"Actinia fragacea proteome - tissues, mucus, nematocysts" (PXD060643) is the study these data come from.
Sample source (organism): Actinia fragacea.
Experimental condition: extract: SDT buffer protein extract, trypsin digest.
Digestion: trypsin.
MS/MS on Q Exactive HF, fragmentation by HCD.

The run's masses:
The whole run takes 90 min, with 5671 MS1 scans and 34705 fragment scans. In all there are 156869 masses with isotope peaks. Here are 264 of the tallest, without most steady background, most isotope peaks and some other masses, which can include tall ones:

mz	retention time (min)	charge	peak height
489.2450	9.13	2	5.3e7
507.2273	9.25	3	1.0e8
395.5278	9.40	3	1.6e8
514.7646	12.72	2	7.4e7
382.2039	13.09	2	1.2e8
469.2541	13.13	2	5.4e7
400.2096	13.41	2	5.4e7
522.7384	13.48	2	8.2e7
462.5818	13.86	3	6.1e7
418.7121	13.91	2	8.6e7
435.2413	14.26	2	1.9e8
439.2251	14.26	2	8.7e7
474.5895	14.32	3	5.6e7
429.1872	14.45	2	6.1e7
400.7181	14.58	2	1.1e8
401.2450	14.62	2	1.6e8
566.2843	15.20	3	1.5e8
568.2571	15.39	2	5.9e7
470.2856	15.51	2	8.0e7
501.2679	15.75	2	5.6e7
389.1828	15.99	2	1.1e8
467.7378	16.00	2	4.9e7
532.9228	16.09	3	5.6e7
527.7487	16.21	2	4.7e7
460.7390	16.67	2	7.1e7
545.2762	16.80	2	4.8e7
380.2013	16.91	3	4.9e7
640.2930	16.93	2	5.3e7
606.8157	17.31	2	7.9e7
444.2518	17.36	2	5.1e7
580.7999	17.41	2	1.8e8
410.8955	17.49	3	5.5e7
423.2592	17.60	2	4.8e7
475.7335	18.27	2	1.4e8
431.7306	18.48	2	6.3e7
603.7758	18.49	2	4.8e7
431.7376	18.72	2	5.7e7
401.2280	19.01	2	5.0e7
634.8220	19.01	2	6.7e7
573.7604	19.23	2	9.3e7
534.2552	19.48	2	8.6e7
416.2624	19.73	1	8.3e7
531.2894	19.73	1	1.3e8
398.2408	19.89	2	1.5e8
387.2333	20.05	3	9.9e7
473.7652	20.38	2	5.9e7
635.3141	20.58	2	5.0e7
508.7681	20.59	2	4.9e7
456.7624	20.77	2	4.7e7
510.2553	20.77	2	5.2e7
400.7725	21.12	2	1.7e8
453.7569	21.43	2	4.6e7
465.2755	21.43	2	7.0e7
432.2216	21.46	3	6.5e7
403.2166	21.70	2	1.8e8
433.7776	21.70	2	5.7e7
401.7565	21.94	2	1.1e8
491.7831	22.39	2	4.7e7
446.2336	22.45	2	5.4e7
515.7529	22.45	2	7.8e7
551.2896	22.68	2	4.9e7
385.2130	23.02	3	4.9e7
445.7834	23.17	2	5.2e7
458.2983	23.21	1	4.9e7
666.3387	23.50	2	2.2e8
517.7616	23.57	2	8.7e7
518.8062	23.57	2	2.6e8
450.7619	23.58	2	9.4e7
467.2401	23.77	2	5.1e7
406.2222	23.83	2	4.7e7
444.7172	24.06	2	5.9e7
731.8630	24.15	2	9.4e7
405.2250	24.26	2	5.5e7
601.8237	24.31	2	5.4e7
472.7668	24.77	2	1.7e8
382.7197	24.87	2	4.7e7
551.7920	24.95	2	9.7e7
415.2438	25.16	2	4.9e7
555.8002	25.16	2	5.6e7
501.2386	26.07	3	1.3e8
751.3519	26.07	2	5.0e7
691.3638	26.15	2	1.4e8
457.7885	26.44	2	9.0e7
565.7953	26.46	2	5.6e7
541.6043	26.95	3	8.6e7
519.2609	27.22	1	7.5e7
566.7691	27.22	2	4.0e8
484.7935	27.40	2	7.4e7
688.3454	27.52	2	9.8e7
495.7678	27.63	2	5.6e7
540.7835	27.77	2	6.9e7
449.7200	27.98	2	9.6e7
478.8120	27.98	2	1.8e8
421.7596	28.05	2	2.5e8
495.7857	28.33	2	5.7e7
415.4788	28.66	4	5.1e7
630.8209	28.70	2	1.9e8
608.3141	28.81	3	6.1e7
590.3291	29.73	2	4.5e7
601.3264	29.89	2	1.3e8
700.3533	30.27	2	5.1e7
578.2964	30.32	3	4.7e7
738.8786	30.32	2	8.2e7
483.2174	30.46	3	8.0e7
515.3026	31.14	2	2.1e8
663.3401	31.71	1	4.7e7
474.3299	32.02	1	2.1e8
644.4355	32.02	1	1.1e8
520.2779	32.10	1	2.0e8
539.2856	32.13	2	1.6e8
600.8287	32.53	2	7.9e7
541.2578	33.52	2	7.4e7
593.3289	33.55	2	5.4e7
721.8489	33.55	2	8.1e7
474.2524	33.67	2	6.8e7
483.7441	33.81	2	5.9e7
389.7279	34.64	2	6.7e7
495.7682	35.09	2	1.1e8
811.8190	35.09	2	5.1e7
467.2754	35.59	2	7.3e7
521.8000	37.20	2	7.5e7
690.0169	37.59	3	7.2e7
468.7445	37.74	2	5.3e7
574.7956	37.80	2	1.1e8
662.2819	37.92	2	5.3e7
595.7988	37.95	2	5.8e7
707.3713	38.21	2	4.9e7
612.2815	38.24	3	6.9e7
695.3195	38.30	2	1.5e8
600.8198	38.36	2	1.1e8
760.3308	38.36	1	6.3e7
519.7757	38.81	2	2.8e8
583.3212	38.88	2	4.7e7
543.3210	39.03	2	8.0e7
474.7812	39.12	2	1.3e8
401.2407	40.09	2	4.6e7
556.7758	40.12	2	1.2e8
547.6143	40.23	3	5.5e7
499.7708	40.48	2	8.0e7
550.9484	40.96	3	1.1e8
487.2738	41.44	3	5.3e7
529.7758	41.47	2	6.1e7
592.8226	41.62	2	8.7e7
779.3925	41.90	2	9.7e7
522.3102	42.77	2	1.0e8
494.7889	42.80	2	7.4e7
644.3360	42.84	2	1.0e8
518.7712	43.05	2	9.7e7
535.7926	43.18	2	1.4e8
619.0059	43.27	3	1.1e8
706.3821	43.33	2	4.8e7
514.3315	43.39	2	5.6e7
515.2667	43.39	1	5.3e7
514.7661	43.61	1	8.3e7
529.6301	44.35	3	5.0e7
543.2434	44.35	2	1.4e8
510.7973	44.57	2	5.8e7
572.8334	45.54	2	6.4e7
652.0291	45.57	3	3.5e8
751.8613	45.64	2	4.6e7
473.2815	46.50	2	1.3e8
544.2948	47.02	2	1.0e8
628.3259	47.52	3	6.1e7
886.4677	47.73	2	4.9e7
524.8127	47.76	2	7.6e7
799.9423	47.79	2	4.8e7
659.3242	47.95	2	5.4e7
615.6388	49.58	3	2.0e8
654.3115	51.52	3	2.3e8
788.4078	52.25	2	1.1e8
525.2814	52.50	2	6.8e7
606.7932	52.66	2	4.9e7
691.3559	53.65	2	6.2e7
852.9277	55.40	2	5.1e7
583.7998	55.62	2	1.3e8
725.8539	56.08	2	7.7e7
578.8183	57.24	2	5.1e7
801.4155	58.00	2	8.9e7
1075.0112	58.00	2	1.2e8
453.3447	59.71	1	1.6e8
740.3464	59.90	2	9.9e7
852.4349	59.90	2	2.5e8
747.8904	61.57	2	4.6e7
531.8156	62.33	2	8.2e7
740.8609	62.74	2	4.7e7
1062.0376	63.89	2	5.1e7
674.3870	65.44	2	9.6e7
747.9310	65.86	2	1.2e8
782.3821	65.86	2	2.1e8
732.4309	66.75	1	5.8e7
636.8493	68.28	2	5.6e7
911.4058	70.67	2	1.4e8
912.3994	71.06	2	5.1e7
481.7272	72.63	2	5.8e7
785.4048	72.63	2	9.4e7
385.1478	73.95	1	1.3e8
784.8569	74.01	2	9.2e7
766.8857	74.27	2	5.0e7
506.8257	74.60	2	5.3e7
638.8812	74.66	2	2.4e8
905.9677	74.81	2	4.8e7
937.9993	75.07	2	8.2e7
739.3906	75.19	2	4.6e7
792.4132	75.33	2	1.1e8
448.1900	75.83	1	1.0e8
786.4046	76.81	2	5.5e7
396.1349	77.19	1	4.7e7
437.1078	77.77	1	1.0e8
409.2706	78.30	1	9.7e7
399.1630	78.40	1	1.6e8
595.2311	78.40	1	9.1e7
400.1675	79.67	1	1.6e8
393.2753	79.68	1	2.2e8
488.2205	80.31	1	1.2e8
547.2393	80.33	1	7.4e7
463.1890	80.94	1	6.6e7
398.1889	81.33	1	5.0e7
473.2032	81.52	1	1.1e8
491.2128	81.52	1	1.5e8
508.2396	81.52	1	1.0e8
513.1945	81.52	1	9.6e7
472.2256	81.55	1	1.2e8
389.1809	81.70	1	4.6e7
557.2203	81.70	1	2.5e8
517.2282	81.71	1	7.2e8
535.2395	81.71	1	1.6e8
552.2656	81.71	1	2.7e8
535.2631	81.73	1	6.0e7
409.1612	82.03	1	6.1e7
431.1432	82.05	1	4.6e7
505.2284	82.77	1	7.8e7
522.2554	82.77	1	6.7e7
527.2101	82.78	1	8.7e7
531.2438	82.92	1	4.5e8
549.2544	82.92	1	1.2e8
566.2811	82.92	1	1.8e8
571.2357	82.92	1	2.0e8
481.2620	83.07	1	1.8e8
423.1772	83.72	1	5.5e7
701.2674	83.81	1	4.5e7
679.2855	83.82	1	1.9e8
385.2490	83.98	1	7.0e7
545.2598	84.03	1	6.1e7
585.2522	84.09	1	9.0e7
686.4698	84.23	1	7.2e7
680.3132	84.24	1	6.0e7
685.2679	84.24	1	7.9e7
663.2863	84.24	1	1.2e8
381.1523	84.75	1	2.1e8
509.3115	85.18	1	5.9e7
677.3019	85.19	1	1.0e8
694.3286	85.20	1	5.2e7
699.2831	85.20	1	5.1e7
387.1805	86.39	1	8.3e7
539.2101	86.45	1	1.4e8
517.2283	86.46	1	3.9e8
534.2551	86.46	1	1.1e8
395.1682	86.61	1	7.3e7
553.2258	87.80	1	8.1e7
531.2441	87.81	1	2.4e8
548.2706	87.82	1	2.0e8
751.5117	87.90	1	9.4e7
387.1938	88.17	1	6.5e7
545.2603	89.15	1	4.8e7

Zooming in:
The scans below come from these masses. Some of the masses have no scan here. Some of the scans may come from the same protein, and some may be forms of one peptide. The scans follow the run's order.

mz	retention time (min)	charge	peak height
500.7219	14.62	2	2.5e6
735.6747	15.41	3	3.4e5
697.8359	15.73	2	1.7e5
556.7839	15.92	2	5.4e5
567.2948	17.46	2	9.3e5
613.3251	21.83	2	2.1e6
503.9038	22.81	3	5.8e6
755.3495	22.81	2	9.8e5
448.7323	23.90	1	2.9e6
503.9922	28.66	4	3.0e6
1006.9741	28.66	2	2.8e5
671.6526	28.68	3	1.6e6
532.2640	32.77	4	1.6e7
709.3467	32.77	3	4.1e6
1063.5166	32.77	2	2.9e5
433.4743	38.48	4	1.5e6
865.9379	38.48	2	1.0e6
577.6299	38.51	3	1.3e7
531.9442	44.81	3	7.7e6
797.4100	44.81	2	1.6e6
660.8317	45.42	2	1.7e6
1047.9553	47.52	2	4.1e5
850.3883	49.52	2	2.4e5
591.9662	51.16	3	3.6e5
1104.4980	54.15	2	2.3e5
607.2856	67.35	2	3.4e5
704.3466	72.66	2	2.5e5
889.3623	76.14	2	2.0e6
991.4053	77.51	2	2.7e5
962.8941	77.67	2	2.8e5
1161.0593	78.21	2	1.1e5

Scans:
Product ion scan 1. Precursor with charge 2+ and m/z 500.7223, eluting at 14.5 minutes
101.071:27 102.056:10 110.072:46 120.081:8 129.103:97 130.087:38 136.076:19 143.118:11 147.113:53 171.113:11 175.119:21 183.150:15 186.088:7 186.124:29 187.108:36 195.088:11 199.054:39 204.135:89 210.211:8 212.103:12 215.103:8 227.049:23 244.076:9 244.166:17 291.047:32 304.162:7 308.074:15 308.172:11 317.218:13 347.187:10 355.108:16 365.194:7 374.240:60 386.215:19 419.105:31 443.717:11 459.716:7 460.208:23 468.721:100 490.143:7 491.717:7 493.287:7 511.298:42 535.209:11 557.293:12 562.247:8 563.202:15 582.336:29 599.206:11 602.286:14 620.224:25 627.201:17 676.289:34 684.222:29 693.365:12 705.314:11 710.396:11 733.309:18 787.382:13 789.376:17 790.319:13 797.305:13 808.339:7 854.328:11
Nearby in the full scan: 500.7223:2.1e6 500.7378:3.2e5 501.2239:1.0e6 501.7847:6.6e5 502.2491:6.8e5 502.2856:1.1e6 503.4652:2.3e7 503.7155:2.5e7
Suggested sequence: C[Pyro-carbamidomethyl]M[Oxidation]QAHGIGK (high)
Protein: Failed axon connections homolog (LOC116292858, A0A6P8HM51, Actinia tenebrosa)
Ion assignments: {"prec-CH4SO²⁺": 468.72, "y1-H2O": 129.10, "y2": 204.14, "y4": 374.24, "y1": 147.11, "immonium H": 110.07, "y5": 511.30, "y1-NH3": 130.09, "y2-NH3": 187.11, "b2": 291.05, "b3": 419.11, "y2-H2O": 186.12, "b6": 684.22, "y6": 582.34, "immonium Q": 101.07, "b6-CH4SO": 620.22, "b2-CH4SO": 227.05, "b7-CH4SO": 733.31, "b5": 627.20, "b3-CH4SO": 355.11, "b5-CH4SO": 563.20, "y3": 317.22, "b7": 797.31, "y7-NH3": 693.37, "b8": 854.33, "int(GI-CO)": 143.12, "int(GI)": 171.11, "int(HG)": 195.09, "int(HGI)": 308.17, "a5": 599.21, "y7": 710.40, "y7-NH3²⁺": 347.19, "prec-H2O²⁺": 491.72, "b4": 490.14, "int(HGIG)": 365.19}

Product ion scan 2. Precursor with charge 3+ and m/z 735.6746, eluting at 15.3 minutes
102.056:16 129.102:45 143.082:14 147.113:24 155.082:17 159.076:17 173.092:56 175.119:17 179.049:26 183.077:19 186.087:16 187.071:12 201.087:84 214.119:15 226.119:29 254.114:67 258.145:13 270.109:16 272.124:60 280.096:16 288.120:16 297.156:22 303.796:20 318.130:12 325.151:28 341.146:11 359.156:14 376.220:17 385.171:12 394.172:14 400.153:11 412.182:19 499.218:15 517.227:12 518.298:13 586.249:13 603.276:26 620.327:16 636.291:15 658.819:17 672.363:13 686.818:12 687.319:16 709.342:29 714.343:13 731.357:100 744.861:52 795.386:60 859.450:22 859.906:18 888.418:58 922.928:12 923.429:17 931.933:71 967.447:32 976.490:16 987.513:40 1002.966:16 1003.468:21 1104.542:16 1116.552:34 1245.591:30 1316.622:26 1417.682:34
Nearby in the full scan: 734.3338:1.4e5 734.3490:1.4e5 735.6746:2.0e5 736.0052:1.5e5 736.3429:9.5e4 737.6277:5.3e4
Suggested sequence: EAAASGETATAEEGAKPEETQK (very high)
Protein: Failed axon connections homolog (LOC116292858, A0A6P8HM51, Actinia tenebrosa)
Ion assignments: {"y6": 731.36, "b2": 201.09, "y18²⁺": 931.93, "b3-H2O": 254.11, "b3": 272.12, "y15²⁺": 795.39, "y17²⁺": 888.42, "a2": 173.09, "y14²⁺": 744.86, "y1-H2O": 129.10, "y9": 987.51, "y13": 1417.68, "y10": 1116.55, "y19²⁺": 967.45, "y11": 1245.59, "y13²⁺": 709.34, "b4-H2O": 325.15, "y12": 1316.62, "y1": 147.11, "y7": 859.45, "y20²⁺ isotope": 1003.47, "b5-H2O": 412.18, "b2-H2O": 183.08, "y16²⁺": 859.91, "int(AS)": 159.08, "y18-NH3²⁺": 923.43, "y12²⁺": 658.82, "y3": 376.22, "int(GET)": 288.12, "int(GET-H2O)": 270.11, "a1": 102.06, "y20²⁺": 1002.97, "int(AAA)": 214.12, "int(AA)": 143.08, "int(ETQ)": 359.16, "y2-NH3": 258.15, "y18-H2O²⁺": 922.93, "int(GE)": 187.07, "int(ETQ-H2O)": 341.15}

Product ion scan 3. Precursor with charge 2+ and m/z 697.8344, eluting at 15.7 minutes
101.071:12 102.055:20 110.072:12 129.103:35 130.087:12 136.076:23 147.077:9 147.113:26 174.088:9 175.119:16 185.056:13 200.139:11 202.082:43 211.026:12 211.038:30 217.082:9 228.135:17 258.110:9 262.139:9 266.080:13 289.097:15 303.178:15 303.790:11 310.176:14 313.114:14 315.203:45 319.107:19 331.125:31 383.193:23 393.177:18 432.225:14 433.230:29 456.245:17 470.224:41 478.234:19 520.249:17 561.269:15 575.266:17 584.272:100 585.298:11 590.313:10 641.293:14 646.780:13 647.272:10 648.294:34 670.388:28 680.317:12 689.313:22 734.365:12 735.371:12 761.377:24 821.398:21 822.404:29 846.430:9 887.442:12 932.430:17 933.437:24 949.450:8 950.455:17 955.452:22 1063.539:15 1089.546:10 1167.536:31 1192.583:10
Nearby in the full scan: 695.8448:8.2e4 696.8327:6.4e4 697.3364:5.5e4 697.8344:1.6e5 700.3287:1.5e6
Suggested sequence: LNPDGHLSEEQR (very high)
Protein: Failed axon connections homolog (LOC116292858, A0A6P8HM51, Actinia tenebrosa)
Ion assignments: {"y10²⁺": 584.27, "y5": 648.29, "y10": 1167.54, "y6": 761.38, "y8": 955.45, "prec-NH3²⁺": 689.31, "immonium E": 102.06, "y8²⁺": 478.23, "int(PDGHL)": 520.25, "b2": 228.14, "y10-H2O²⁺": 575.27, "y1": 175.12, "y4": 561.27, "y2": 303.18, "y3": 432.23, "y11²⁺": 641.29, "immonium Q": 101.07, "immonium H": 110.07, "a2": 200.14}

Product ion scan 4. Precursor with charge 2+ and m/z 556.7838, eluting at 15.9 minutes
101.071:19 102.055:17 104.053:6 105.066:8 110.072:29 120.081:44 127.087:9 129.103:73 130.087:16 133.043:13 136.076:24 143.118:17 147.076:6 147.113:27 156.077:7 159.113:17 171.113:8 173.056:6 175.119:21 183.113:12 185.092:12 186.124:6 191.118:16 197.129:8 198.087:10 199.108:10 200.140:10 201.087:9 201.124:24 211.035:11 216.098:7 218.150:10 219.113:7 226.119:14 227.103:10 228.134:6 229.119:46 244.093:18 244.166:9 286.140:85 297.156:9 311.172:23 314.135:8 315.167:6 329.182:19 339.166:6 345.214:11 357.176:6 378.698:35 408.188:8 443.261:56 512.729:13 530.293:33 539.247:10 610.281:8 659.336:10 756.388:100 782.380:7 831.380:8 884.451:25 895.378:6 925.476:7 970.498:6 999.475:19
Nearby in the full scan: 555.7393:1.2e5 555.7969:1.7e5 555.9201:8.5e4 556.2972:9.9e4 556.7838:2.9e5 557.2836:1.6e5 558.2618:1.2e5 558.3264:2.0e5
Suggested sequence: IDGAPESPQAK (very high)
Protein: Failed axon connections homolog (LOC116292858, A0A6P8HM51, Actinia tenebrosa)
Ion assignments: {"y7": 756.39, "b3": 286.14, "y1-H2O": 129.10, "y4": 443.26, "b2": 229.12, "y7²⁺": 378.70, "y5": 530.29, "y1": 147.11, "y9": 884.45, "a2": 201.12, "y10": 999.48, "immonium Q": 101.07, "y3-NH3": 329.18, "int(DGA)": 244.09, "immonium E": 102.06, "y1-NH3": 130.09, "int(PQ)": 226.12, "int(SP)": 185.09, "int(PE-CO)": 199.11, "y2-H2O": 200.14, "y2": 218.15, "y6": 659.34, "int(PE)": 227.10, "int(PESPQ)": 539.25, "int(PQA)": 297.16, "int(PESPQA)": 610.28, "int(PES)": 314.14, "b4": 357.18, "b4-H2O": 339.17, "int(DG)": 173.06}

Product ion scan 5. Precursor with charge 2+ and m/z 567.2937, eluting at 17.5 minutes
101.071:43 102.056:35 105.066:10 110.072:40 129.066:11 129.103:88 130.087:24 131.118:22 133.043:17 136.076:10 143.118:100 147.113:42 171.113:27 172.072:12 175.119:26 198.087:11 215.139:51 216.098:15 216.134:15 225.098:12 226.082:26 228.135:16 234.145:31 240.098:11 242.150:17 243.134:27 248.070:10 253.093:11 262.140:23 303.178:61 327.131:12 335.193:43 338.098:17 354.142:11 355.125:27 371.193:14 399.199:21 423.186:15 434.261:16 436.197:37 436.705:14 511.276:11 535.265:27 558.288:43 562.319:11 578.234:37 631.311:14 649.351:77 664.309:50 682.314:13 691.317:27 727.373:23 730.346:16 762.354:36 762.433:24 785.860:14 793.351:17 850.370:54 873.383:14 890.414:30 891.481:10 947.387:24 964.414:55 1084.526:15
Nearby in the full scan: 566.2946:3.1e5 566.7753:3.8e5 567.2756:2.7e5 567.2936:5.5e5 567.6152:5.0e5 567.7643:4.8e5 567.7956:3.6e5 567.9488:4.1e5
Suggested sequence: QNEISQVTSK (very high)
Protein: CAP-Gly domain-containing linker protein 1-like (LOC116296118, A0A6P8I5A1, Actinia tenebrosa)
Ion assignments: {"y1-H2O": 129.10, "y6": 649.35, "a1": 101.07, "prec-H2O²⁺": 558.29, "y3": 335.19, "y1": 147.11, "immonium E": 102.06, "y2": 234.15, "b3-NH3": 355.13, "b2-NH3": 226.08, "y7": 762.43, "y1-NH3": 130.09, "y4": 434.26, "y2-H2O": 216.13, "b6-H2O": 682.31, "b2-H2O": 225.10, "b3-H2O": 354.14, "y5": 562.32, "y8": 891.48}

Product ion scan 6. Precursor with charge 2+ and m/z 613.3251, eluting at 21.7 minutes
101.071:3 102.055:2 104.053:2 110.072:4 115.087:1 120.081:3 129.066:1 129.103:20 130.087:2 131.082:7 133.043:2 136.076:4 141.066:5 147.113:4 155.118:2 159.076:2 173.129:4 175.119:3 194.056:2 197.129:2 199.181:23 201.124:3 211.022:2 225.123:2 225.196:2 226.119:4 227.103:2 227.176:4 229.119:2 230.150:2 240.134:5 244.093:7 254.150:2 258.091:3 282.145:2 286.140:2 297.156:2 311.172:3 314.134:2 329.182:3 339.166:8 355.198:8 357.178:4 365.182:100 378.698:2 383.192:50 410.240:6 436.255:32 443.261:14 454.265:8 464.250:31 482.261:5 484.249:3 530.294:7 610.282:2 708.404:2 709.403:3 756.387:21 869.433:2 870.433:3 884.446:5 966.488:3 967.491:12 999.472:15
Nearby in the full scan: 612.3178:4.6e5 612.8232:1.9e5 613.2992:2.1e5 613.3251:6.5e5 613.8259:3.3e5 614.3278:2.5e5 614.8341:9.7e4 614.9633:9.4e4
Relative to scan 4, this peptide measures about 113.08 Da heavier. Recurring here: that scan's y1, y4, y5, y7, y7²⁺, y9 and y10.
Suggested sequence: IIDGAPESPQAK (very high)
Protein: Failed axon connections homolog (LOC116292858, A0A6P8HM51, Actinia tenebrosa)
Ion assignments: {"a2": 199.18, "y7": 756.39, "y1-H2O": 129.10, "y10": 999.47, "y4": 443.26, "int(DGA)": 244.09, "y5": 530.29, "y9": 884.45, "int(IDGA)": 357.18, "y1": 147.11, "b2": 227.18, "int(GAP)": 226.12, "immonium Q": 101.07, "y2-NH3": 201.12, "y3-NH3": 329.18, "int(IDG)": 286.14, "y1-NH3": 130.09, "int(PESPQA)": 610.28, "int(PQA)": 297.16, "int(PES)": 314.13, "immonium E": 102.06, "y7²⁺": 378.70}

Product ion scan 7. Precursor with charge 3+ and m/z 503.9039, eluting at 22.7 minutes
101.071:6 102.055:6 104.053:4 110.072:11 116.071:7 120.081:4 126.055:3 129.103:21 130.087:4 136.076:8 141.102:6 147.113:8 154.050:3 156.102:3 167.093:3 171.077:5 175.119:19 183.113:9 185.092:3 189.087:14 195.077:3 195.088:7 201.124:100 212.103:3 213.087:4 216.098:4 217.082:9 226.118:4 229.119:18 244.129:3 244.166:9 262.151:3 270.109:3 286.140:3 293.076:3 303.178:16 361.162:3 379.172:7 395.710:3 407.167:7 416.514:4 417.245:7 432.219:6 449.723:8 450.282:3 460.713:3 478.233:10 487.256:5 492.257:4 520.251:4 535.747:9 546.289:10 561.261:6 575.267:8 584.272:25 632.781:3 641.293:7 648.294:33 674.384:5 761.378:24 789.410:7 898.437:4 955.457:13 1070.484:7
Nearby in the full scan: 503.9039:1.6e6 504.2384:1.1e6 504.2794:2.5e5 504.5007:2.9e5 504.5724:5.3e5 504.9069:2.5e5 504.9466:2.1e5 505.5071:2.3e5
Relative to scan 3, this peptide measures about 115.04 Da heavier. Recurring here: that scan's y3, y4, y5, y6, y8, y8²⁺, y10²⁺ and y11²⁺.
Suggested sequence: DLNPDGHLSEEQR (very high)
Protein: Failed axon connections homolog (LOC116292858, A0A6P8HM51, Actinia tenebrosa)
Ion assignments: {"a2": 201.12, "y5": 648.29, "y10²⁺": 584.27, "y6": 761.38, "y1": 175.12, "b2": 229.12, "y2": 303.18, "int(SE-CO)": 189.09, "y8": 955.46, "immonium H": 110.07, "y8²⁺": 478.23, "y9²⁺": 535.75, "int(SE)": 217.08, "y7²⁺": 449.72, "y10-H2O²⁺": 575.27, "y11²⁺": 641.29, "y9": 1070.48, "int(PDGH)": 407.17, "int(GH)": 195.09, "y4": 561.26, "y3": 432.22, "immonium Q": 101.07, "immonium E": 102.06, "int(PD)": 213.09, "int(PDGHL)": 520.25, "y7": 898.44, "int(PD-CO)": 185.09, "int(PDG)": 270.11, "y11-NH3²⁺": 632.78, "int(GH-CO)": 167.09, "int(NP)": 212.10}

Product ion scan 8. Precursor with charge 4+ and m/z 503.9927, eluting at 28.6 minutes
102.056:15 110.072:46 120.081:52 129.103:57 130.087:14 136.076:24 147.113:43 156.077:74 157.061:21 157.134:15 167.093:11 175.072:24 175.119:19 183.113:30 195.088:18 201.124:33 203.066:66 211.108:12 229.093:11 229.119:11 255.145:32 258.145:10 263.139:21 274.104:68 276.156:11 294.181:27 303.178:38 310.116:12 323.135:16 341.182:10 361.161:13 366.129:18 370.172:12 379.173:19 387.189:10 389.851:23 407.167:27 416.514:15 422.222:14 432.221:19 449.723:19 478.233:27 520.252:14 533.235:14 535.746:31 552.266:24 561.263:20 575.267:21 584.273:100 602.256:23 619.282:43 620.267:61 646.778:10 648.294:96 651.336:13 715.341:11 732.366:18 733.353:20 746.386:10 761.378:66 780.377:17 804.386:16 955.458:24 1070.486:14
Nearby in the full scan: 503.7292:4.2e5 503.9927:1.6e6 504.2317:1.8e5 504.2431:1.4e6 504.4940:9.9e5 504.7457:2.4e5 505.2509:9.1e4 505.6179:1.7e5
Against scan 7, this peptide measures about 503.25 Da heavier. Shared peaks include scan 7's y5, y6, y7²⁺, y8, y8²⁺, y9, y9²⁺ and y10²⁺. Moved by the same mass: that scan's b2 to 732.37 (b6 here).
Suggested sequence: NNKFDLNPDGHLSEEQR (very high)
Protein: Failed axon connections homolog (LOC116292858, A0A6P8HM51, Actinia tenebrosa)
Ion assignments: {"y10²⁺": 584.27, "y5": 648.29, "y6": 761.38, "immonium F": 120.08, "immonium H": 110.07, "b5": 619.28, "y2": 303.18, "int(LS)": 201.12, "y9²⁺": 535.75, "int(LS-H2O)": 183.11, "y8²⁺": 478.23, "int(PDGH)": 407.17, "y8": 955.46, "y10³⁺": 389.85, "b5-NH3": 602.26, "y10-H2O²⁺": 575.27, "y4": 561.26, "y1": 175.12, "y7²⁺": 449.72, "y3": 432.22, "int(GH)": 195.09, "b6": 732.37, "immonium E": 102.06, "int(PDGHL)": 520.25, "y9": 1070.49, "int(DGH)": 310.12, "b2": 229.09, "int(DL)": 229.12, "int(GH-CO)": 167.09, "b6-NH3": 715.34}

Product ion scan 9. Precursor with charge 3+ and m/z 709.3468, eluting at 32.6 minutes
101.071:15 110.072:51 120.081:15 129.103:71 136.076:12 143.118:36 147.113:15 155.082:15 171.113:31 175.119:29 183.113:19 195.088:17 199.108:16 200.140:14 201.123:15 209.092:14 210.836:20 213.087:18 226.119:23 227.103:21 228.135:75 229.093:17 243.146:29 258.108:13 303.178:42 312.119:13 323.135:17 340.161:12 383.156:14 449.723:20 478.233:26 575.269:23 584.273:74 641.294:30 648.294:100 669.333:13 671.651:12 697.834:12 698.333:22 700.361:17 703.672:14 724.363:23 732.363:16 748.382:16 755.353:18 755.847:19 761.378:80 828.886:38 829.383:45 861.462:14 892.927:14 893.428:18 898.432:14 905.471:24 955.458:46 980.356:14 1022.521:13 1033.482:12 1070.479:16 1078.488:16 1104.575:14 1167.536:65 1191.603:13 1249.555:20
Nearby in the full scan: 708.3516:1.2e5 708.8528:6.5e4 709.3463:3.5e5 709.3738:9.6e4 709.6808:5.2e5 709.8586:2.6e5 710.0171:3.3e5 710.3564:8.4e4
Compared with scan 8, this peptide measures about 113.08 Da heavier. The peaks in common include that scan's y2, y5, y6, y7²⁺, y8, y8²⁺, y9 and y10²⁺. Shifted by that mass: scan 8's b5 to 732.36 (b6 here).
Suggested sequence: LNNKFDLNPDGHLSEEQR (very high)
Protein: Failed axon connections homolog (LOC116292858, A0A6P8HM51, Actinia tenebrosa)
Ion assignments: {"y5": 648.29, "y6": 761.38, "b2": 228.14, "y10²⁺": 584.27, "y10": 1167.54, "immonium H": 110.07, "y8": 955.46, "y14²⁺ isotope": 829.38, "y2": 303.18, "y14²⁺": 828.89, "y11²⁺": 641.29, "int(NK)": 243.15, "y1": 175.12, "y8²⁺": 478.23, "y10-H2O²⁺": 575.27, "y7²⁺": 449.72, "y13²⁺ isotope": 755.85, "int(LS-H2O)": 183.11, "y13²⁺": 755.35, "int(PD)": 213.09, "y15²⁺ isotope": 893.43, "int(NN)": 229.09, "int(GH)": 195.09, "b6": 732.36, "y9": 1070.48, "immonium F": 120.08, "int(LS)": 201.12, "immonium Q": 101.07, "a2": 200.14, "y7": 898.43, "y15²⁺": 892.93, "prec-NH3³⁺": 703.67, "int(EQ)": 258.11, "y12²⁺": 697.83, "y17³⁺": 671.65}

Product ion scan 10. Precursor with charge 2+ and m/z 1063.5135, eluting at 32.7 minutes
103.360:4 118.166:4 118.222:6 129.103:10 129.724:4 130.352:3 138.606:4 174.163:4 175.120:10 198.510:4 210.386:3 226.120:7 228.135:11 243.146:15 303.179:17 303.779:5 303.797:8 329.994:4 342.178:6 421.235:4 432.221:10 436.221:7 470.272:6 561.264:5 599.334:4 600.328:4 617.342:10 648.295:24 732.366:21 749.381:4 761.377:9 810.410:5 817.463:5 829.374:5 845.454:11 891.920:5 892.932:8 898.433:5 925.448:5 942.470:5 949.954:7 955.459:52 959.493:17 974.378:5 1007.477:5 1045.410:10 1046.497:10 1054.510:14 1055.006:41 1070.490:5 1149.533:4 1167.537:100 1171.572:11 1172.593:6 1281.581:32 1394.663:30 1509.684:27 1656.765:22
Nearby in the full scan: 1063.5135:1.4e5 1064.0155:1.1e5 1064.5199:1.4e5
The same neutral mass as scan 9, at another charge and at about the same time. Shared peaks include that scan's y2, y5, y6, y7, y8, y9, y10 and y15²⁺.
Suggested sequence: LNNKFDLNPDGHLSEEQR (very high)
Protein: Failed axon connections homolog (LOC116292858, A0A6P8HM51, Actinia tenebrosa)
Ion assignments: {"y10": 1167.54, "y8": 955.46, "prec-NH3²⁺": 1055.01, "y11": 1281.58, "y12": 1394.66, "y13": 1509.68, "y5": 648.30, "y14": 1656.77, "b6": 732.37, "b8": 959.49, "y2": 303.18, "int(NK)": 243.15, "prec-H2O²⁺": 1054.51, "b2": 228.14, "b10": 1171.57, "b7": 845.45, "y3": 432.22, "y1": 175.12, "b5": 617.34, "y6": 761.38, "y15²⁺": 892.93, "y16²⁺": 949.95, "b4": 470.27, "b3": 342.18, "y9": 1070.49, "a7": 817.46, "b8-NH3": 942.47, "y4": 561.26, "y7": 898.43, "y10-H2O": 1149.53, "b5-H2O": 599.33}

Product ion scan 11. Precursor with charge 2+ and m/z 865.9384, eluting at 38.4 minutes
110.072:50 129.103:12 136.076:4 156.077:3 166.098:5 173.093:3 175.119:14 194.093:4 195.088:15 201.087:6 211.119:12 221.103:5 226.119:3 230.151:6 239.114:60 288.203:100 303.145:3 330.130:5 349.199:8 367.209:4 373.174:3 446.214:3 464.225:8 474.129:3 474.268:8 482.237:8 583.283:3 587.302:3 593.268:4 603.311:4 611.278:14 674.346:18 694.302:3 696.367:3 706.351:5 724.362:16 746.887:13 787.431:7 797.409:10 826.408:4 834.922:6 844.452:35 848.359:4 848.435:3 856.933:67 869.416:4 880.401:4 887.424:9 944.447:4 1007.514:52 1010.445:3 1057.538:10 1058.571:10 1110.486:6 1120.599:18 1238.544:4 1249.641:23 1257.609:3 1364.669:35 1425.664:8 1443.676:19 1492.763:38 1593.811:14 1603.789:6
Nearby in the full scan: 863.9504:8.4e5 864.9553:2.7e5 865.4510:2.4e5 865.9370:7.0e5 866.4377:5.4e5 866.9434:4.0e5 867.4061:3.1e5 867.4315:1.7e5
Suggested sequence: HTKDEIYGIAEADLR (very high)
Protein: Failed axon connections homolog (LOC116292858, A0A6P8HM51, Actinia tenebrosa)
Ion assignments: {"y2": 288.20, "prec-H2O²⁺": 856.93, "b2": 239.11, "y9": 1007.51, "immonium H": 110.07, "y13": 1492.76, "y8": 844.45, "y12": 1364.67, "y11": 1249.64, "b13": 1443.68, "y6": 674.35, "y10": 1120.60, "b6": 724.36, "y1": 175.12, "y14": 1593.81, "b5": 611.28, "y13²⁺": 746.89, "a2": 211.12, "y14²⁺": 797.41, "b9": 1057.54, "b7": 887.42, "b3-H2O": 349.20, "b4-H2O": 464.23, "b13-H2O": 1425.66, "b4": 482.24, "y4": 474.27, "y7": 787.43, "int(AE)": 201.09, "int(TK)": 230.15, "b6-H2O": 706.35, "b2-H2O": 221.10, "y5": 603.31, "immonium Y": 136.08, "b7-H2O": 869.42, "b3": 367.21, "b5-H2O": 593.27, "b8": 944.45, "a5": 583.28, "a6": 696.37, "int(KDE)": 373.17, "b11": 1257.61, "int(AE-CO)": 173.09}

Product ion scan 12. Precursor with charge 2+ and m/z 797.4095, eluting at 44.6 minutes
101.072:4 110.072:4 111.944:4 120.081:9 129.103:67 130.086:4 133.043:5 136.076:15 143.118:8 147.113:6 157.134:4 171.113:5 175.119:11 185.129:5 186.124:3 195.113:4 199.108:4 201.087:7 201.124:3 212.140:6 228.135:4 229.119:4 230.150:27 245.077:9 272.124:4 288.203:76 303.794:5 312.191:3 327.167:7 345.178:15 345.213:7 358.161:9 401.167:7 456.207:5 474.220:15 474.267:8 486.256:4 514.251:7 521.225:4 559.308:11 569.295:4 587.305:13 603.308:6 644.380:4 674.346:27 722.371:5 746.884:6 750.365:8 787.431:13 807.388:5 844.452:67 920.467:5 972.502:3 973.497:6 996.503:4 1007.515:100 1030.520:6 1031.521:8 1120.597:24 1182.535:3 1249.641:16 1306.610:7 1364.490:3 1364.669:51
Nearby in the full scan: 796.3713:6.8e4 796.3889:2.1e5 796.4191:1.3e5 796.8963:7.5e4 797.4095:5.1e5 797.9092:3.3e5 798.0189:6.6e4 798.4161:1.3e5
Compared with scan 11, this peptide measures about 137.06 Da lighter. Recurring here: that scan's y6, y7, y8, y9, y10, y11, y12 and y13²⁺. Shifted by that mass: that scan's b3 to 230.15 (b2 here), b4 to 345.18 (b3 here), b5 to 474.22 (b4 here), b6 to 587.31 (b5 here), b7 to 750.37 (b6 here).
Suggested sequence: TKDEIYGIAEADLR (very high)
Protein: Failed axon connections homolog (LOC116292858, A0A6P8HM51, Actinia tenebrosa)
Ion assignments: {"y9": 1007.52, "y2": 288.20, "y8": 844.45, "y12": 1364.67, "b2": 230.15, "y6": 674.35, "y10": 1120.60, "y11": 1249.64, "b3": 345.18, "immonium Y": 136.08, "b4": 474.22, "b5": 587.31, "y7": 787.43, "a5": 559.31, "y1": 175.12, "int(DE)": 245.08, "int(DEI)": 358.16, "b6": 750.37, "y4": 474.27, "int(GI-CO)": 143.12, "int(AE)": 201.09, "b12": 1306.61, "b3-H2O": 327.17, "b2-H2O": 212.14, "b9-H2O": 973.50, "y5": 603.31, "y13²⁺": 746.88, "int(GI)": 171.11, "b8": 920.47, "a6": 722.37, "int(IA)": 185.13, "b4-H2O": 456.21, "b7": 807.39, "int(IA-CO)": 157.13, "b5-H2O": 569.30, "int(KDEI)": 486.26, "int(DL)": 229.12, "int(AEA)": 272.12, "int(DEIY)": 521.23, "int(DL-CO)": 201.12}

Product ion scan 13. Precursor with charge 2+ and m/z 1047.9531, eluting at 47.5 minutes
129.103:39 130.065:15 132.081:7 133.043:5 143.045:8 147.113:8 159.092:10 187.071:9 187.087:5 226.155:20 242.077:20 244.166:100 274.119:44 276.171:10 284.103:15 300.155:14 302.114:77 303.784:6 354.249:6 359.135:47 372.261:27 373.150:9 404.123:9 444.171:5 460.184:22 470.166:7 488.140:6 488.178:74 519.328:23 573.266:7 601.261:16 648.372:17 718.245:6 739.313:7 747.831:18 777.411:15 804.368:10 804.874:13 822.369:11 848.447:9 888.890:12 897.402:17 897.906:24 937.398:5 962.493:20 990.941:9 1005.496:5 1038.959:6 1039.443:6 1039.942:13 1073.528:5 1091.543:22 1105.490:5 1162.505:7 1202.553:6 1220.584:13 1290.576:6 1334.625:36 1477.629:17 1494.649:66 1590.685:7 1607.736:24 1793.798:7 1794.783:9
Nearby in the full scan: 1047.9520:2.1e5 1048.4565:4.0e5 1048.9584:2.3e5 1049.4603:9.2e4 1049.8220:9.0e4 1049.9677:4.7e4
Suggested sequence: DWGEIC[Carbamidomethyl]NEENAEEFKPK (very high)
Protein: Failed axon connections homolog (LOC116292858, A0A6P8HM51, Actinia tenebrosa)
Ion assignments: {"y2": 244.17, "b2": 302.11, "b4": 488.18, "y12": 1494.65, "b3": 359.14, "a2": 274.12, "y1-H2O": 129.10, "y11": 1334.63, "y3": 372.26, "y13": 1607.74, "y15²⁺ isotope": 897.91, "y4": 519.33, "a4": 460.18, "y9": 1091.54, "y2-H2O": 226.16, "y8": 962.49, "y12²⁺": 747.83, "y15²⁺": 897.40, "y12-NH3": 1477.63, "y5": 648.37, "b5": 601.26, "y6": 777.41, "b2-H2O": 284.10, "int(GEI)": 300.16, "prec-NH3²⁺ isotope": 1039.94, "y10": 1220.58, "y13²⁺ isotope": 804.87, "y15-NH3²⁺": 888.89, "immonium W": 159.09, "y13²⁺": 804.37, "int(FK)": 276.17, "int(GE)": 187.07, "y7": 848.45, "int(C[Carbamidomethyl]NE)": 404.12, "int(WGE)": 373.15, "y1": 147.11, "b4-H2O": 470.17, "a5": 573.27, "y12-NH3²⁺": 739.31, "y15": 1793.80, "prec-H2O²⁺": 1038.96, "prec-NH3²⁺": 1039.44, "y3-H2O": 354.25, "immonium C(cam)": 133.04, "int(EENA)": 444.17, "y9-H2O": 1073.53}

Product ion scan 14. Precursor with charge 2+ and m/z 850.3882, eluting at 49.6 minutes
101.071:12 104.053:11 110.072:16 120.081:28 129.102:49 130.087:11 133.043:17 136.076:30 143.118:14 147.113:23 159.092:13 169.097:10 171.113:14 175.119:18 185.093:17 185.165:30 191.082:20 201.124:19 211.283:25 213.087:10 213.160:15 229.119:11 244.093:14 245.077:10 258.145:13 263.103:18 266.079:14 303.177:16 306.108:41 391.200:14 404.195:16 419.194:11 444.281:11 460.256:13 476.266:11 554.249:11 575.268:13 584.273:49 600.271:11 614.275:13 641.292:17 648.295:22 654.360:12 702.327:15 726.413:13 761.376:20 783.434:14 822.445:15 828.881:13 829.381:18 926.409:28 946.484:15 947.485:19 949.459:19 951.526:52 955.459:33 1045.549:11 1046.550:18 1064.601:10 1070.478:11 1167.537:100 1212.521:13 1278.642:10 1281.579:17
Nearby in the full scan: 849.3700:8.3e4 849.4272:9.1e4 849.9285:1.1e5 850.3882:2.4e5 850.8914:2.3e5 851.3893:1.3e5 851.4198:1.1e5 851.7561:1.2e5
Against scan 7, this peptide measures about 190.07 Da heavier. The peaks in common include scan 7's y1, y2, y5, y6, y8, y9, y10²⁺ and y11²⁺. Moved by the same mass: that scan's b2 to 419.19 (b3 here).
Suggested sequence: [Carbamyl]-FDLNPDGHLSEEQR (high)
Protein: Failed axon connections homolog (LOC116292858, A0A6P8HM51, Actinia tenebrosa)
Ion assignments: {"y10": 1167.54, "y10²⁺": 584.27, "b2": 306.11, "y8": 955.46, "immonium F": 120.08, "y5": 648.30, "y6": 761.38, "b1": 191.08, "y1": 175.12, "y11²⁺": 641.29, "y11": 1281.58, "immonium H": 110.07, "y2": 303.18, "a3": 391.20, "y10-H2O²⁺": 575.27, "immonium Q": 101.07, "y9": 1070.48, "b3": 419.19}

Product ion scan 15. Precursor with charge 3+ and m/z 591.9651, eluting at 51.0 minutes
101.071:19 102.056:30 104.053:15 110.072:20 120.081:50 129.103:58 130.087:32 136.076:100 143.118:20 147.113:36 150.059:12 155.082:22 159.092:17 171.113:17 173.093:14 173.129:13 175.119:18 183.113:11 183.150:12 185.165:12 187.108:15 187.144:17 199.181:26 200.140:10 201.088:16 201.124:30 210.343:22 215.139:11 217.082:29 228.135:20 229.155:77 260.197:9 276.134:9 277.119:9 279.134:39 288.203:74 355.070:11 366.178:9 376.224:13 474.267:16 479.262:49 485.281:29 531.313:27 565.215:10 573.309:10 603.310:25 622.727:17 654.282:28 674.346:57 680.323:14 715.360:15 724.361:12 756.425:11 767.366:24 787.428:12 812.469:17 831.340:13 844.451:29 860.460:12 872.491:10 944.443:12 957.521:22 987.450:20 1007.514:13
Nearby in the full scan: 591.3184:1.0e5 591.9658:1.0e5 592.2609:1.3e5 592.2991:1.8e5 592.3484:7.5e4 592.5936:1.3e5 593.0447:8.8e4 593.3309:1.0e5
Compared with scan 11, this peptide measures about 43.01 Da heavier. Shared peaks include that scan's y1, y2, y4, y5, y6, y7, y8 and y9. Moved by the same mass: scan 11's b5 to 654.28, b6 to 767.37, b8 to 987.45.
Suggested sequence: [Carbamyl]-HTKDEIYGIAEADLR (low)
Protein: Failed axon connections homolog (LOC116292858, A0A6P8HM51, Actinia tenebrosa), if the peptide is right
Ion assignments: {"immonium Y": 136.08, "y2": 288.20, "y6": 674.35, "immonium E": 102.06, "y8": 844.45, "b5": 654.28, "y5": 603.31, "b6": 767.37, "b8": 987.45, "immonium H": 110.07, "y1": 175.12, "y4": 474.27, "y9": 1007.51, "y7": 787.43}

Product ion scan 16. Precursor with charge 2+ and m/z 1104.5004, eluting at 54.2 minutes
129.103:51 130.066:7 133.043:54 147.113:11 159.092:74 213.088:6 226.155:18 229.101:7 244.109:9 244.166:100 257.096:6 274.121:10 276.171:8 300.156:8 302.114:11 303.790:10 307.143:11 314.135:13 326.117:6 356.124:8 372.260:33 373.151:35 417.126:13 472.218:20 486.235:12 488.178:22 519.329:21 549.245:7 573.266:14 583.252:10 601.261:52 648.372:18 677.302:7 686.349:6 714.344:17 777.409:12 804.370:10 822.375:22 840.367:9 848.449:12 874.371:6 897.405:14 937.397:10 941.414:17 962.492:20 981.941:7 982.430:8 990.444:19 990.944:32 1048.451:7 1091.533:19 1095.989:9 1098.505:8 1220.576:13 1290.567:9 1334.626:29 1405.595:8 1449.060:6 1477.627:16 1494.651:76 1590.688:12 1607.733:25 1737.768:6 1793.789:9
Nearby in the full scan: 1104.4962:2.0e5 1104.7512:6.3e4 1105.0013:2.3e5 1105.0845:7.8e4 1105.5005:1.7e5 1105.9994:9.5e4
Against scan 13, the neutral mass is about 113.09 Da heavier. The peaks in common include that scan's y9, y10, y11, y12, y13, y13²⁺, y15 and y15²⁺. Shifted by that mass: scan 13's b3 to 472.22 (b4 here), b4 to 601.26 (b5 here), b5 to 714.34 (b6 here).
Suggested sequence: LDWGEIC[Carbamidomethyl]NEENAEEFKPK (very high)
Protein: Failed axon connections homolog (LOC116292858, A0A6P8HM51, Actinia tenebrosa)
Ion assignments: {"y2": 244.17, "y12": 1494.65, "immonium W": 159.09, "immonium C(cam)": 133.04, "b5": 601.26, "y1-H2O": 129.10, "int(WGE)": 373.15, "y3": 372.26, "y16²⁺ isotope": 990.94, "y11": 1334.63, "y13": 1607.73, "int(DWGE)": 488.18, "y4": 519.33, "y8": 962.49, "b4": 472.22, "y9": 1091.53, "y16²⁺": 990.44, "y5": 648.37, "y2-H2O": 226.16, "b6": 714.34, "y12-NH3": 1477.63, "a5": 573.27, "y15²⁺": 897.41, "y10": 1220.58, "int(WGEI)": 486.24, "y6": 777.41, "y7": 848.45, "y1": 147.11, "int(DW)": 302.11, "int(IC[Carbamidomethyl])": 274.12, "b5-H2O": 583.25, "y13²⁺": 804.37, "y15": 1793.79, "prec-NH3²⁺": 1095.99, "int(WG)": 244.11, "int(FK)": 276.17, "int(GEI)": 300.16, "b7": 874.37, "a6": 686.35}

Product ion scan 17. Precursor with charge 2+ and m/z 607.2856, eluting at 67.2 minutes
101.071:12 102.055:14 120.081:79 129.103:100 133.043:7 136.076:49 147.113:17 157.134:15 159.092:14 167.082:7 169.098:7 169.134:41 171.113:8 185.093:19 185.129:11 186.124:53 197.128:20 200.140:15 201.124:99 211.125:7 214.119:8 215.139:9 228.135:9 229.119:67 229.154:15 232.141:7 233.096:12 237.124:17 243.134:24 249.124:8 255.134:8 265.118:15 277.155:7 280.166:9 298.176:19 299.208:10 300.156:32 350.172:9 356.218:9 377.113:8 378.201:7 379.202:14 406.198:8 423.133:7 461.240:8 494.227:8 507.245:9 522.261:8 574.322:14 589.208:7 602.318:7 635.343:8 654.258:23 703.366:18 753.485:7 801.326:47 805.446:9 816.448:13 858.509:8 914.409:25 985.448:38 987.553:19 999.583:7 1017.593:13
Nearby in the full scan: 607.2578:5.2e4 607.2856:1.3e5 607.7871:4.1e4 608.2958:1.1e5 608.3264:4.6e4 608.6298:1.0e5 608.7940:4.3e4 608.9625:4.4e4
Suggested sequence: N[Deamidated]LALFC[Carbamidomethyl]DTMK (very high)
Protein: Failed axon connections homolog (LOC116292858, A0A6P8HM51, Actinia tenebrosa)
Ion assignments: {"y1-H2O": 129.10, "a2": 201.12, "immonium F": 120.08, "b2": 229.12, "y6": 801.33, "y8": 985.45, "b3": 300.16, "y7": 914.41, "y5": 654.26, "y1": 147.11, "y3": 379.20, "y4": 494.23, "int(C[Carbamidomethyl]DT)": 377.11, "int(FC[Carbamidomethyl]D)": 423.13, "immonium C(cam)": 133.04}

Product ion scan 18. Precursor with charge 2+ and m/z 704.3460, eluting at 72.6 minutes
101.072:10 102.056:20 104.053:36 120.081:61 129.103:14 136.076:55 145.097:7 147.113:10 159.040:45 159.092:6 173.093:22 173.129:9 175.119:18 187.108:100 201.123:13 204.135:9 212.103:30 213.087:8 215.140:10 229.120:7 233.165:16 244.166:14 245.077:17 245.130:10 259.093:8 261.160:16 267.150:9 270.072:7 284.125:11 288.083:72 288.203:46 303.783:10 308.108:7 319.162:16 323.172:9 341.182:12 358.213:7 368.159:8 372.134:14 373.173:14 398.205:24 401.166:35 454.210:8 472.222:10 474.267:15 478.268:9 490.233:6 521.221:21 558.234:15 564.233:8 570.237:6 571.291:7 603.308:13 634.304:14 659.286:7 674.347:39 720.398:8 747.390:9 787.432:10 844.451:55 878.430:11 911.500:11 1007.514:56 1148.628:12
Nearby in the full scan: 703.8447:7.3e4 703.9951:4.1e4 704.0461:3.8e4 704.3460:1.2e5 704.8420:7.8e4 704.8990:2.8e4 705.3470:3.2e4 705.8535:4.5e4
Compared with scan 12, the neutral mass is about 186.13 Da lighter. Shared peaks include that scan's y1, y2, y4, y5, y6, y7, y8 and y9. Moved by the same mass: that scan's b6 to 564.23 (b4 here).
Suggested sequence: [Carbamyl]-DEIYGIAEADLR (high)
Protein: Failed axon connections homolog (LOC116292858, A0A6P8HM51, Actinia tenebrosa)
Ion assignments: {"b2": 288.08, "y9": 1007.51, "immonium Y": 136.08, "y8": 844.45, "y2": 288.20, "b1": 159.04, "y6": 674.35, "b3": 401.17, "immonium E": 102.06, "y1": 175.12, "y4": 474.27, "a3": 373.17, "int(DL-CO)": 201.12, "y5": 603.31, "y7": 787.43, "b4": 564.23, "int(DL)": 229.12, "b2-H2O": 270.07}

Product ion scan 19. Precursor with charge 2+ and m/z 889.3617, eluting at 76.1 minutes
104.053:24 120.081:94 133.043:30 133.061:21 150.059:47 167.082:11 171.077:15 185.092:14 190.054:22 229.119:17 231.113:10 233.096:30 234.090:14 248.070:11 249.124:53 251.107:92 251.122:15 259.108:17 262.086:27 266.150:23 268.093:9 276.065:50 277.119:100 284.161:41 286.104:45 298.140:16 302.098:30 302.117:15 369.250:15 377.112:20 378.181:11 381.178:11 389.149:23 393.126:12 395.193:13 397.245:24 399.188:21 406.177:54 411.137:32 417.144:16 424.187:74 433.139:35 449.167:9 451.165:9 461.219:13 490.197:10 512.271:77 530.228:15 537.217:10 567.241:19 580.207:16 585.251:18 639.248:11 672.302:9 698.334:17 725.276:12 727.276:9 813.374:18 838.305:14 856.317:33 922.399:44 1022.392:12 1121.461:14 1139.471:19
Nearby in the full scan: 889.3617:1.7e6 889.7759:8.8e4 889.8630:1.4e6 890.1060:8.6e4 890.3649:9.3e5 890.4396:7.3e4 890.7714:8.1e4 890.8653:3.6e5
Suggested sequence: EFFMDGEPSVIDC[Carbamidomethyl]TM (very high)
Protein: Failed axon connections homolog (LOC116292858, A0A6P8HM51, Actinia tenebrosa)
Ion assignments: {"b2": 277.12, "immonium F": 120.08, "y2": 251.11, "int(PSVID)": 512.27, "b3": 424.19, "b3-H2O": 406.18, "a2": 249.12, "int(DC[Carbamidomethyl])": 276.07, "y1": 150.06, "y8": 922.40, "int(PSV)": 284.16, "int(MDGE)": 433.14, "b7": 856.32, "y3": 411.14, "int(DGE)": 302.10, "y2-H2O": 233.10, "immonium C(cam)": 133.04, "int(C[Carbamidomethyl]T)": 262.09, "int(PSVI)": 397.25, "immonium M": 104.05, "int(PSV-H2O)": 266.15, "int(IDC[Carbamidomethyl])": 389.15, "int(DC[Carbamidomethyl]T)": 377.11, "b10": 1139.47, "int(ID)": 229.12, "b2-H2O": 259.11, "b10-H2O": 1121.46, "b7-H2O": 838.31, "int(C[Carbamidomethyl]T-CO)": 234.09, "int(PS)": 185.09, "b9-H2O": 1022.39, "y3-H2O": 393.13, "y5": 639.25, "int(PS-H2O)": 167.08, "int(DC[Carbamidomethyl]-CO)": 248.07, "b4-H2O": 537.22, "int(IDC[Carbamidomethyl]T)": 490.20, "int(FMDG)": 451.17, "b6": 727.28, "int(PSVIDC[Carbamidomethyl])": 672.30}

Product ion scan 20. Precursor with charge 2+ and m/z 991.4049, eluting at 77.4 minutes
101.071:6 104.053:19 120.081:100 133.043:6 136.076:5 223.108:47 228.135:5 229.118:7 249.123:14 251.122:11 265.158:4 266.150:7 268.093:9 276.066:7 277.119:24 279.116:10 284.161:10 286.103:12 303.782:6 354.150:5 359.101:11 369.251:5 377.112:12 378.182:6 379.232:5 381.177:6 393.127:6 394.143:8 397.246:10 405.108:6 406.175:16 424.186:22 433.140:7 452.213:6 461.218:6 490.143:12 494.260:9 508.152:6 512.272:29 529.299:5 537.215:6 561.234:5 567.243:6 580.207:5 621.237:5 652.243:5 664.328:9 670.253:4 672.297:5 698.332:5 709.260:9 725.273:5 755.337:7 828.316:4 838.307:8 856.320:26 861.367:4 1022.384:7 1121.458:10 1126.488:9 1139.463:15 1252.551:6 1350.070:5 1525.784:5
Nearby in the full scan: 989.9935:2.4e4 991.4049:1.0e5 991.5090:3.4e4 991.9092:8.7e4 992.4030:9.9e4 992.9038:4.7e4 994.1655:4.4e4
Compared with scan 19, the neutral mass is about 204.09 Da heavier. The peaks in common include scan 19's b2, b3, b7 and b10. Moved by the same mass: scan 19's y1 to 354.15 (y3 here), y8 to 1126.49 (y10 here).
Suggested sequence: EFFMDGEPSVIDC[Carbamidomethyl]TMFG (very high)
Protein: Failed axon connections homolog (LOC116292858, A0A6P8HM51, Actinia tenebrosa)
Ion assignments: {"immonium F": 120.08, "y2": 223.11, "int(PSVID)": 512.27, "b7": 856.32, "b2": 277.12, "b3": 424.19, "immonium M": 104.05, "b3-H2O": 406.18, "b10": 1139.46, "a2": 249.12, "int(DC[Carbamidomethyl]T)": 377.11, "int(DC[Carbamidomethyl]T-H2O)": 359.10, "int(FM-CO)": 251.12, "int(PSV)": 284.16, "int(FM)": 279.12, "b10-H2O": 1121.46, "int(PSVI)": 397.25, "y10": 1126.49, "b6-H2O": 709.26, "int(FMD)": 394.14, "b7-H2O": 838.31, "int(ID)": 229.12, "int(MDGE)": 433.14, "int(DC[Carbamidomethyl])": 276.07, "b9-H2O": 1022.38, "int(PSV-H2O)": 266.15, "int(DC[Carbamidomethyl]TM)": 508.15, "int(C[Carbamidomethyl]TM)": 393.13, "b11": 1252.55, "b4-H2O": 537.22, "immonium C(cam)": 133.04, "y3": 354.15, "int(PSVIDC[Carbamidomethyl])": 672.30, "b5-H2O": 652.24, "a7": 828.32, "b5": 670.25}

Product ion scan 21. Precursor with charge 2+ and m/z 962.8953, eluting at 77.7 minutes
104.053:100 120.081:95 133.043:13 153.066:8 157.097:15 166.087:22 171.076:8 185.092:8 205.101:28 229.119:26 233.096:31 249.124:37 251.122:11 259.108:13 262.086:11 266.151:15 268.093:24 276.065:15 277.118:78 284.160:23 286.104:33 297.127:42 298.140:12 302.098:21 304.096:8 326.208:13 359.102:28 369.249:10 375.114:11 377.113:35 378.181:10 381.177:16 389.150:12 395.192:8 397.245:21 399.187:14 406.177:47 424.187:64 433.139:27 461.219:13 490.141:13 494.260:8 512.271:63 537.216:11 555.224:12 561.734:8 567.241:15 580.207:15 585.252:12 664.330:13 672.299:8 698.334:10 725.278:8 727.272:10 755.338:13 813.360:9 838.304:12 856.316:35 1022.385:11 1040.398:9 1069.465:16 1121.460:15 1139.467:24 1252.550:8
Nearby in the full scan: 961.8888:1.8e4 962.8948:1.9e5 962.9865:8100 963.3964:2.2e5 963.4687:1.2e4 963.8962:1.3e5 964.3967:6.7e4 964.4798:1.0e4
Relative to scan 20, the neutral mass is about 57.02 Da lighter. Recurring here: that scan's b2, b3, b7, b10 and b11. Shifted by that mass: that scan's y2 to 166.09 (y1 here), y3 to 297.13 (y2 here), y10 to 1069.47 (y9 here).
Suggested sequence: EFFMDGEPSVIDC[Carbamidomethyl]TMF (very high)
Protein: Failed axon connections homolog (LOC116292858, A0A6P8HM51, Actinia tenebrosa)
Ion assignments: {"immonium M": 104.05, "immonium F": 120.08, "b2": 277.12, "b3": 424.19, "int(PSVID)": 512.27, "b3-H2O": 406.18, "y2": 297.13, "a2": 249.12, "b7": 856.32, "int(DC[Carbamidomethyl]T)": 377.11, "int(TM)": 233.10, "int(TM-CO)": 205.10, "int(DC[Carbamidomethyl]T-H2O)": 359.10, "int(MDGE)": 433.14, "int(ID)": 229.12, "b10": 1139.47, "int(PSV)": 284.16, "y1": 166.09, "int(PSVI)": 397.25, "int(DGE)": 302.10, "y9": 1069.47, "int(PSV-H2O)": 266.15, "b10-H2O": 1121.46, "int(DC[Carbamidomethyl])": 276.07, "int(PS-CO)": 157.10, "immonium C(cam)": 133.04, "b2-H2O": 259.11, "b4": 555.22, "b7-H2O": 838.30, "int(IDC[Carbamidomethyl])": 389.15, "b4-H2O": 537.22, "int(C[Carbamidomethyl]T)": 262.09, "b9-H2O": 1022.39, "b6": 727.27, "b9": 1040.40, "int(PSVIDC[Carbamidomethyl])": 672.30, "int(MDG)": 304.10, "int(PS)": 185.09, "b11": 1252.55}

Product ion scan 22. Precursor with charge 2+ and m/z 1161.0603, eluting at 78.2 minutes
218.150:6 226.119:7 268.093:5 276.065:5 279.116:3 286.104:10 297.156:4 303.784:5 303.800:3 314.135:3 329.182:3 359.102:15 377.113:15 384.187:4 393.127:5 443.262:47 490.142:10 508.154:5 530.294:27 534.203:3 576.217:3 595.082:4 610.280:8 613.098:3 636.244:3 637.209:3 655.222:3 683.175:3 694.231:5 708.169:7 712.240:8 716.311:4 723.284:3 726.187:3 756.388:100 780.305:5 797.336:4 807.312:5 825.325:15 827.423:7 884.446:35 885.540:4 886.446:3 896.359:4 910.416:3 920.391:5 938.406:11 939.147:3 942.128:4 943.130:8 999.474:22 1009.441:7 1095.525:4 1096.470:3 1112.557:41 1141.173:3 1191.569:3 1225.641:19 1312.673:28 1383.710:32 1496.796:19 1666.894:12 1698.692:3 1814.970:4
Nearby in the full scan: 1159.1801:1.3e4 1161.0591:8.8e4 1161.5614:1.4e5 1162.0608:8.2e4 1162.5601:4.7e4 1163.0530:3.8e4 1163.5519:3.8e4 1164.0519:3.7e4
Relative to scan 6, the neutral mass is about 1095.47 Da heavier. Shared peaks include scan 6's y4, y5, y7, y9 and y10.
Suggested sequence: DC[Carbamidomethyl]TMFGLLASIIDGAPESPQAK (very high)
Protein: Failed axon connections homolog (LOC116292858, A0A6P8HM51, Actinia tenebrosa)
Ion assignments: {"y7": 756.39, "y4": 443.26, "y11": 1112.56, "y9": 884.45, "y14": 1383.71, "y13": 1312.67, "y5": 530.29, "y10": 999.47, "y12": 1225.64, "y15": 1496.80, "b3": 377.11, "b3-H2O": 359.10, "b7": 825.33, "y17": 1666.89, "b8": 938.41, "b4-H2O": 490.14, "int(PESPQA)": 610.28, "b6": 712.24, "int(PQ)": 226.12, "b9": 1009.44, "y8": 827.42, "y2": 218.15, "b7-H2O": 807.31, "b4": 508.15, "b2": 276.07, "b6-H2O": 694.23, "int(C[Carbamidomethyl]TM)": 393.13, "b8-H2O": 920.39, "a7": 797.34, "int(PQA)": 297.16, "y11-NH3": 1095.53, "int(SPQA)": 384.19, "int(MF)": 279.12, "b5": 655.22, "b10": 1096.47, "y3-NH3": 329.18, "b5-H2O": 637.21, "int(PES)": 314.14, "a8": 910.42}

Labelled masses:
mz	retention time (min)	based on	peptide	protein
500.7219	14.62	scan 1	C[Pyro-carbamidomethyl]M[Oxidation]QAHGIGK	Failed axon connections homolog (A0A6P8HM51)
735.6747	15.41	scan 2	EAAASGETATAEEGAKPEETQK	Failed axon connections homolog (A0A6P8HM51)
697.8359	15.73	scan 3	LNPDGHLSEEQR	Failed axon connections homolog (A0A6P8HM51)
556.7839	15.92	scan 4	IDGAPESPQAK	Failed axon connections homolog (A0A6P8HM51)
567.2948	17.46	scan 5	QNEISQVTSK	CAP-Gly domain-containing linker protein 1-like (A0A6P8I5A1)
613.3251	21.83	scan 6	IIDGAPESPQAK	Failed axon connections homolog (A0A6P8HM51)
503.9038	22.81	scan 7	DLNPDGHLSEEQR	Failed axon connections homolog (A0A6P8HM51)
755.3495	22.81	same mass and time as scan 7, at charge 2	DLNPDGHLSEEQR	Failed axon connections homolog (A0A6P8HM51)
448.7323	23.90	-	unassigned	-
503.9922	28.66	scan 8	NNKFDLNPDGHLSEEQR	Failed axon connections homolog (A0A6P8HM51)
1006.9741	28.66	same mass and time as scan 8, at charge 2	NNKFDLNPDGHLSEEQR	Failed axon connections homolog (A0A6P8HM51)
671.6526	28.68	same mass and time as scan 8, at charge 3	NNKFDLNPDGHLSEEQR	Failed axon connections homolog (A0A6P8HM51)
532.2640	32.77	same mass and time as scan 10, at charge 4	LNNKFDLNPDGHLSEEQR	Failed axon connections homolog (A0A6P8HM51)
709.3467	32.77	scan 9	LNNKFDLNPDGHLSEEQR	Failed axon connections homolog (A0A6P8HM51)
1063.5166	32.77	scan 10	LNNKFDLNPDGHLSEEQR	Failed axon connections homolog (A0A6P8HM51)
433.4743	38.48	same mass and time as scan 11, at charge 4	HTKDEIYGIAEADLR	Failed axon connections homolog (A0A6P8HM51)
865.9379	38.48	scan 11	HTKDEIYGIAEADLR	Failed axon connections homolog (A0A6P8HM51)
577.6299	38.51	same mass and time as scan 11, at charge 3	HTKDEIYGIAEADLR	Failed axon connections homolog (A0A6P8HM51)
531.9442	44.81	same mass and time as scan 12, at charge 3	TKDEIYGIAEADLR	Failed axon connections homolog (A0A6P8HM51)
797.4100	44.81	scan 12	TKDEIYGIAEADLR	Failed axon connections homolog (A0A6P8HM51)
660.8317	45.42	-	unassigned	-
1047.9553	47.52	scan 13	DWGEIC[Carbamidomethyl]NEENAEEFKPK	Failed axon connections homolog (A0A6P8HM51)
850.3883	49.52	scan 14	[Carbamyl]-FDLNPDGHLSEEQR	Failed axon connections homolog (A0A6P8HM51)
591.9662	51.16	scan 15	[Carbamyl]-HTKDEIYGIAEADLR (uncertain)	Failed axon connections homolog (A0A6P8HM51), if the peptide is right
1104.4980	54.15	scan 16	LDWGEIC[Carbamidomethyl]NEENAEEFKPK	Failed axon connections homolog (A0A6P8HM51)
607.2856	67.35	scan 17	N[Deamidated]LALFC[Carbamidomethyl]DTMK	Failed axon connections homolog (A0A6P8HM51)
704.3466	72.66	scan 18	[Carbamyl]-DEIYGIAEADLR	Failed axon connections homolog (A0A6P8HM51)
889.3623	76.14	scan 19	EFFMDGEPSVIDC[Carbamidomethyl]TM	Failed axon connections homolog (A0A6P8HM51)
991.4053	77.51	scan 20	EFFMDGEPSVIDC[Carbamidomethyl]TMFG	Failed axon connections homolog (A0A6P8HM51)
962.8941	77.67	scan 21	EFFMDGEPSVIDC[Carbamidomethyl]TMF	Failed axon connections homolog (A0A6P8HM51)
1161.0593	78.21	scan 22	DC[Carbamidomethyl]TMFGLLASIIDGAPESPQAK	Failed axon connections homolog (A0A6P8HM51)

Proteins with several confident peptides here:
- Scans 1, 2, 3, 4, 6, 7, 8, 9, 10, 11, 12, 13, 14, 16, 17, 18, 19, 20, 21 and 22: 19 peptides of Failed axon connections homolog (LOC116292858, A0A6P8HM51, Actinia tenebrosa). These scans cover residues 133-150, 206-229, 239-271, 279-288, 293-310 and 362-383 of its 402 residues. Scan 15 may belong here too.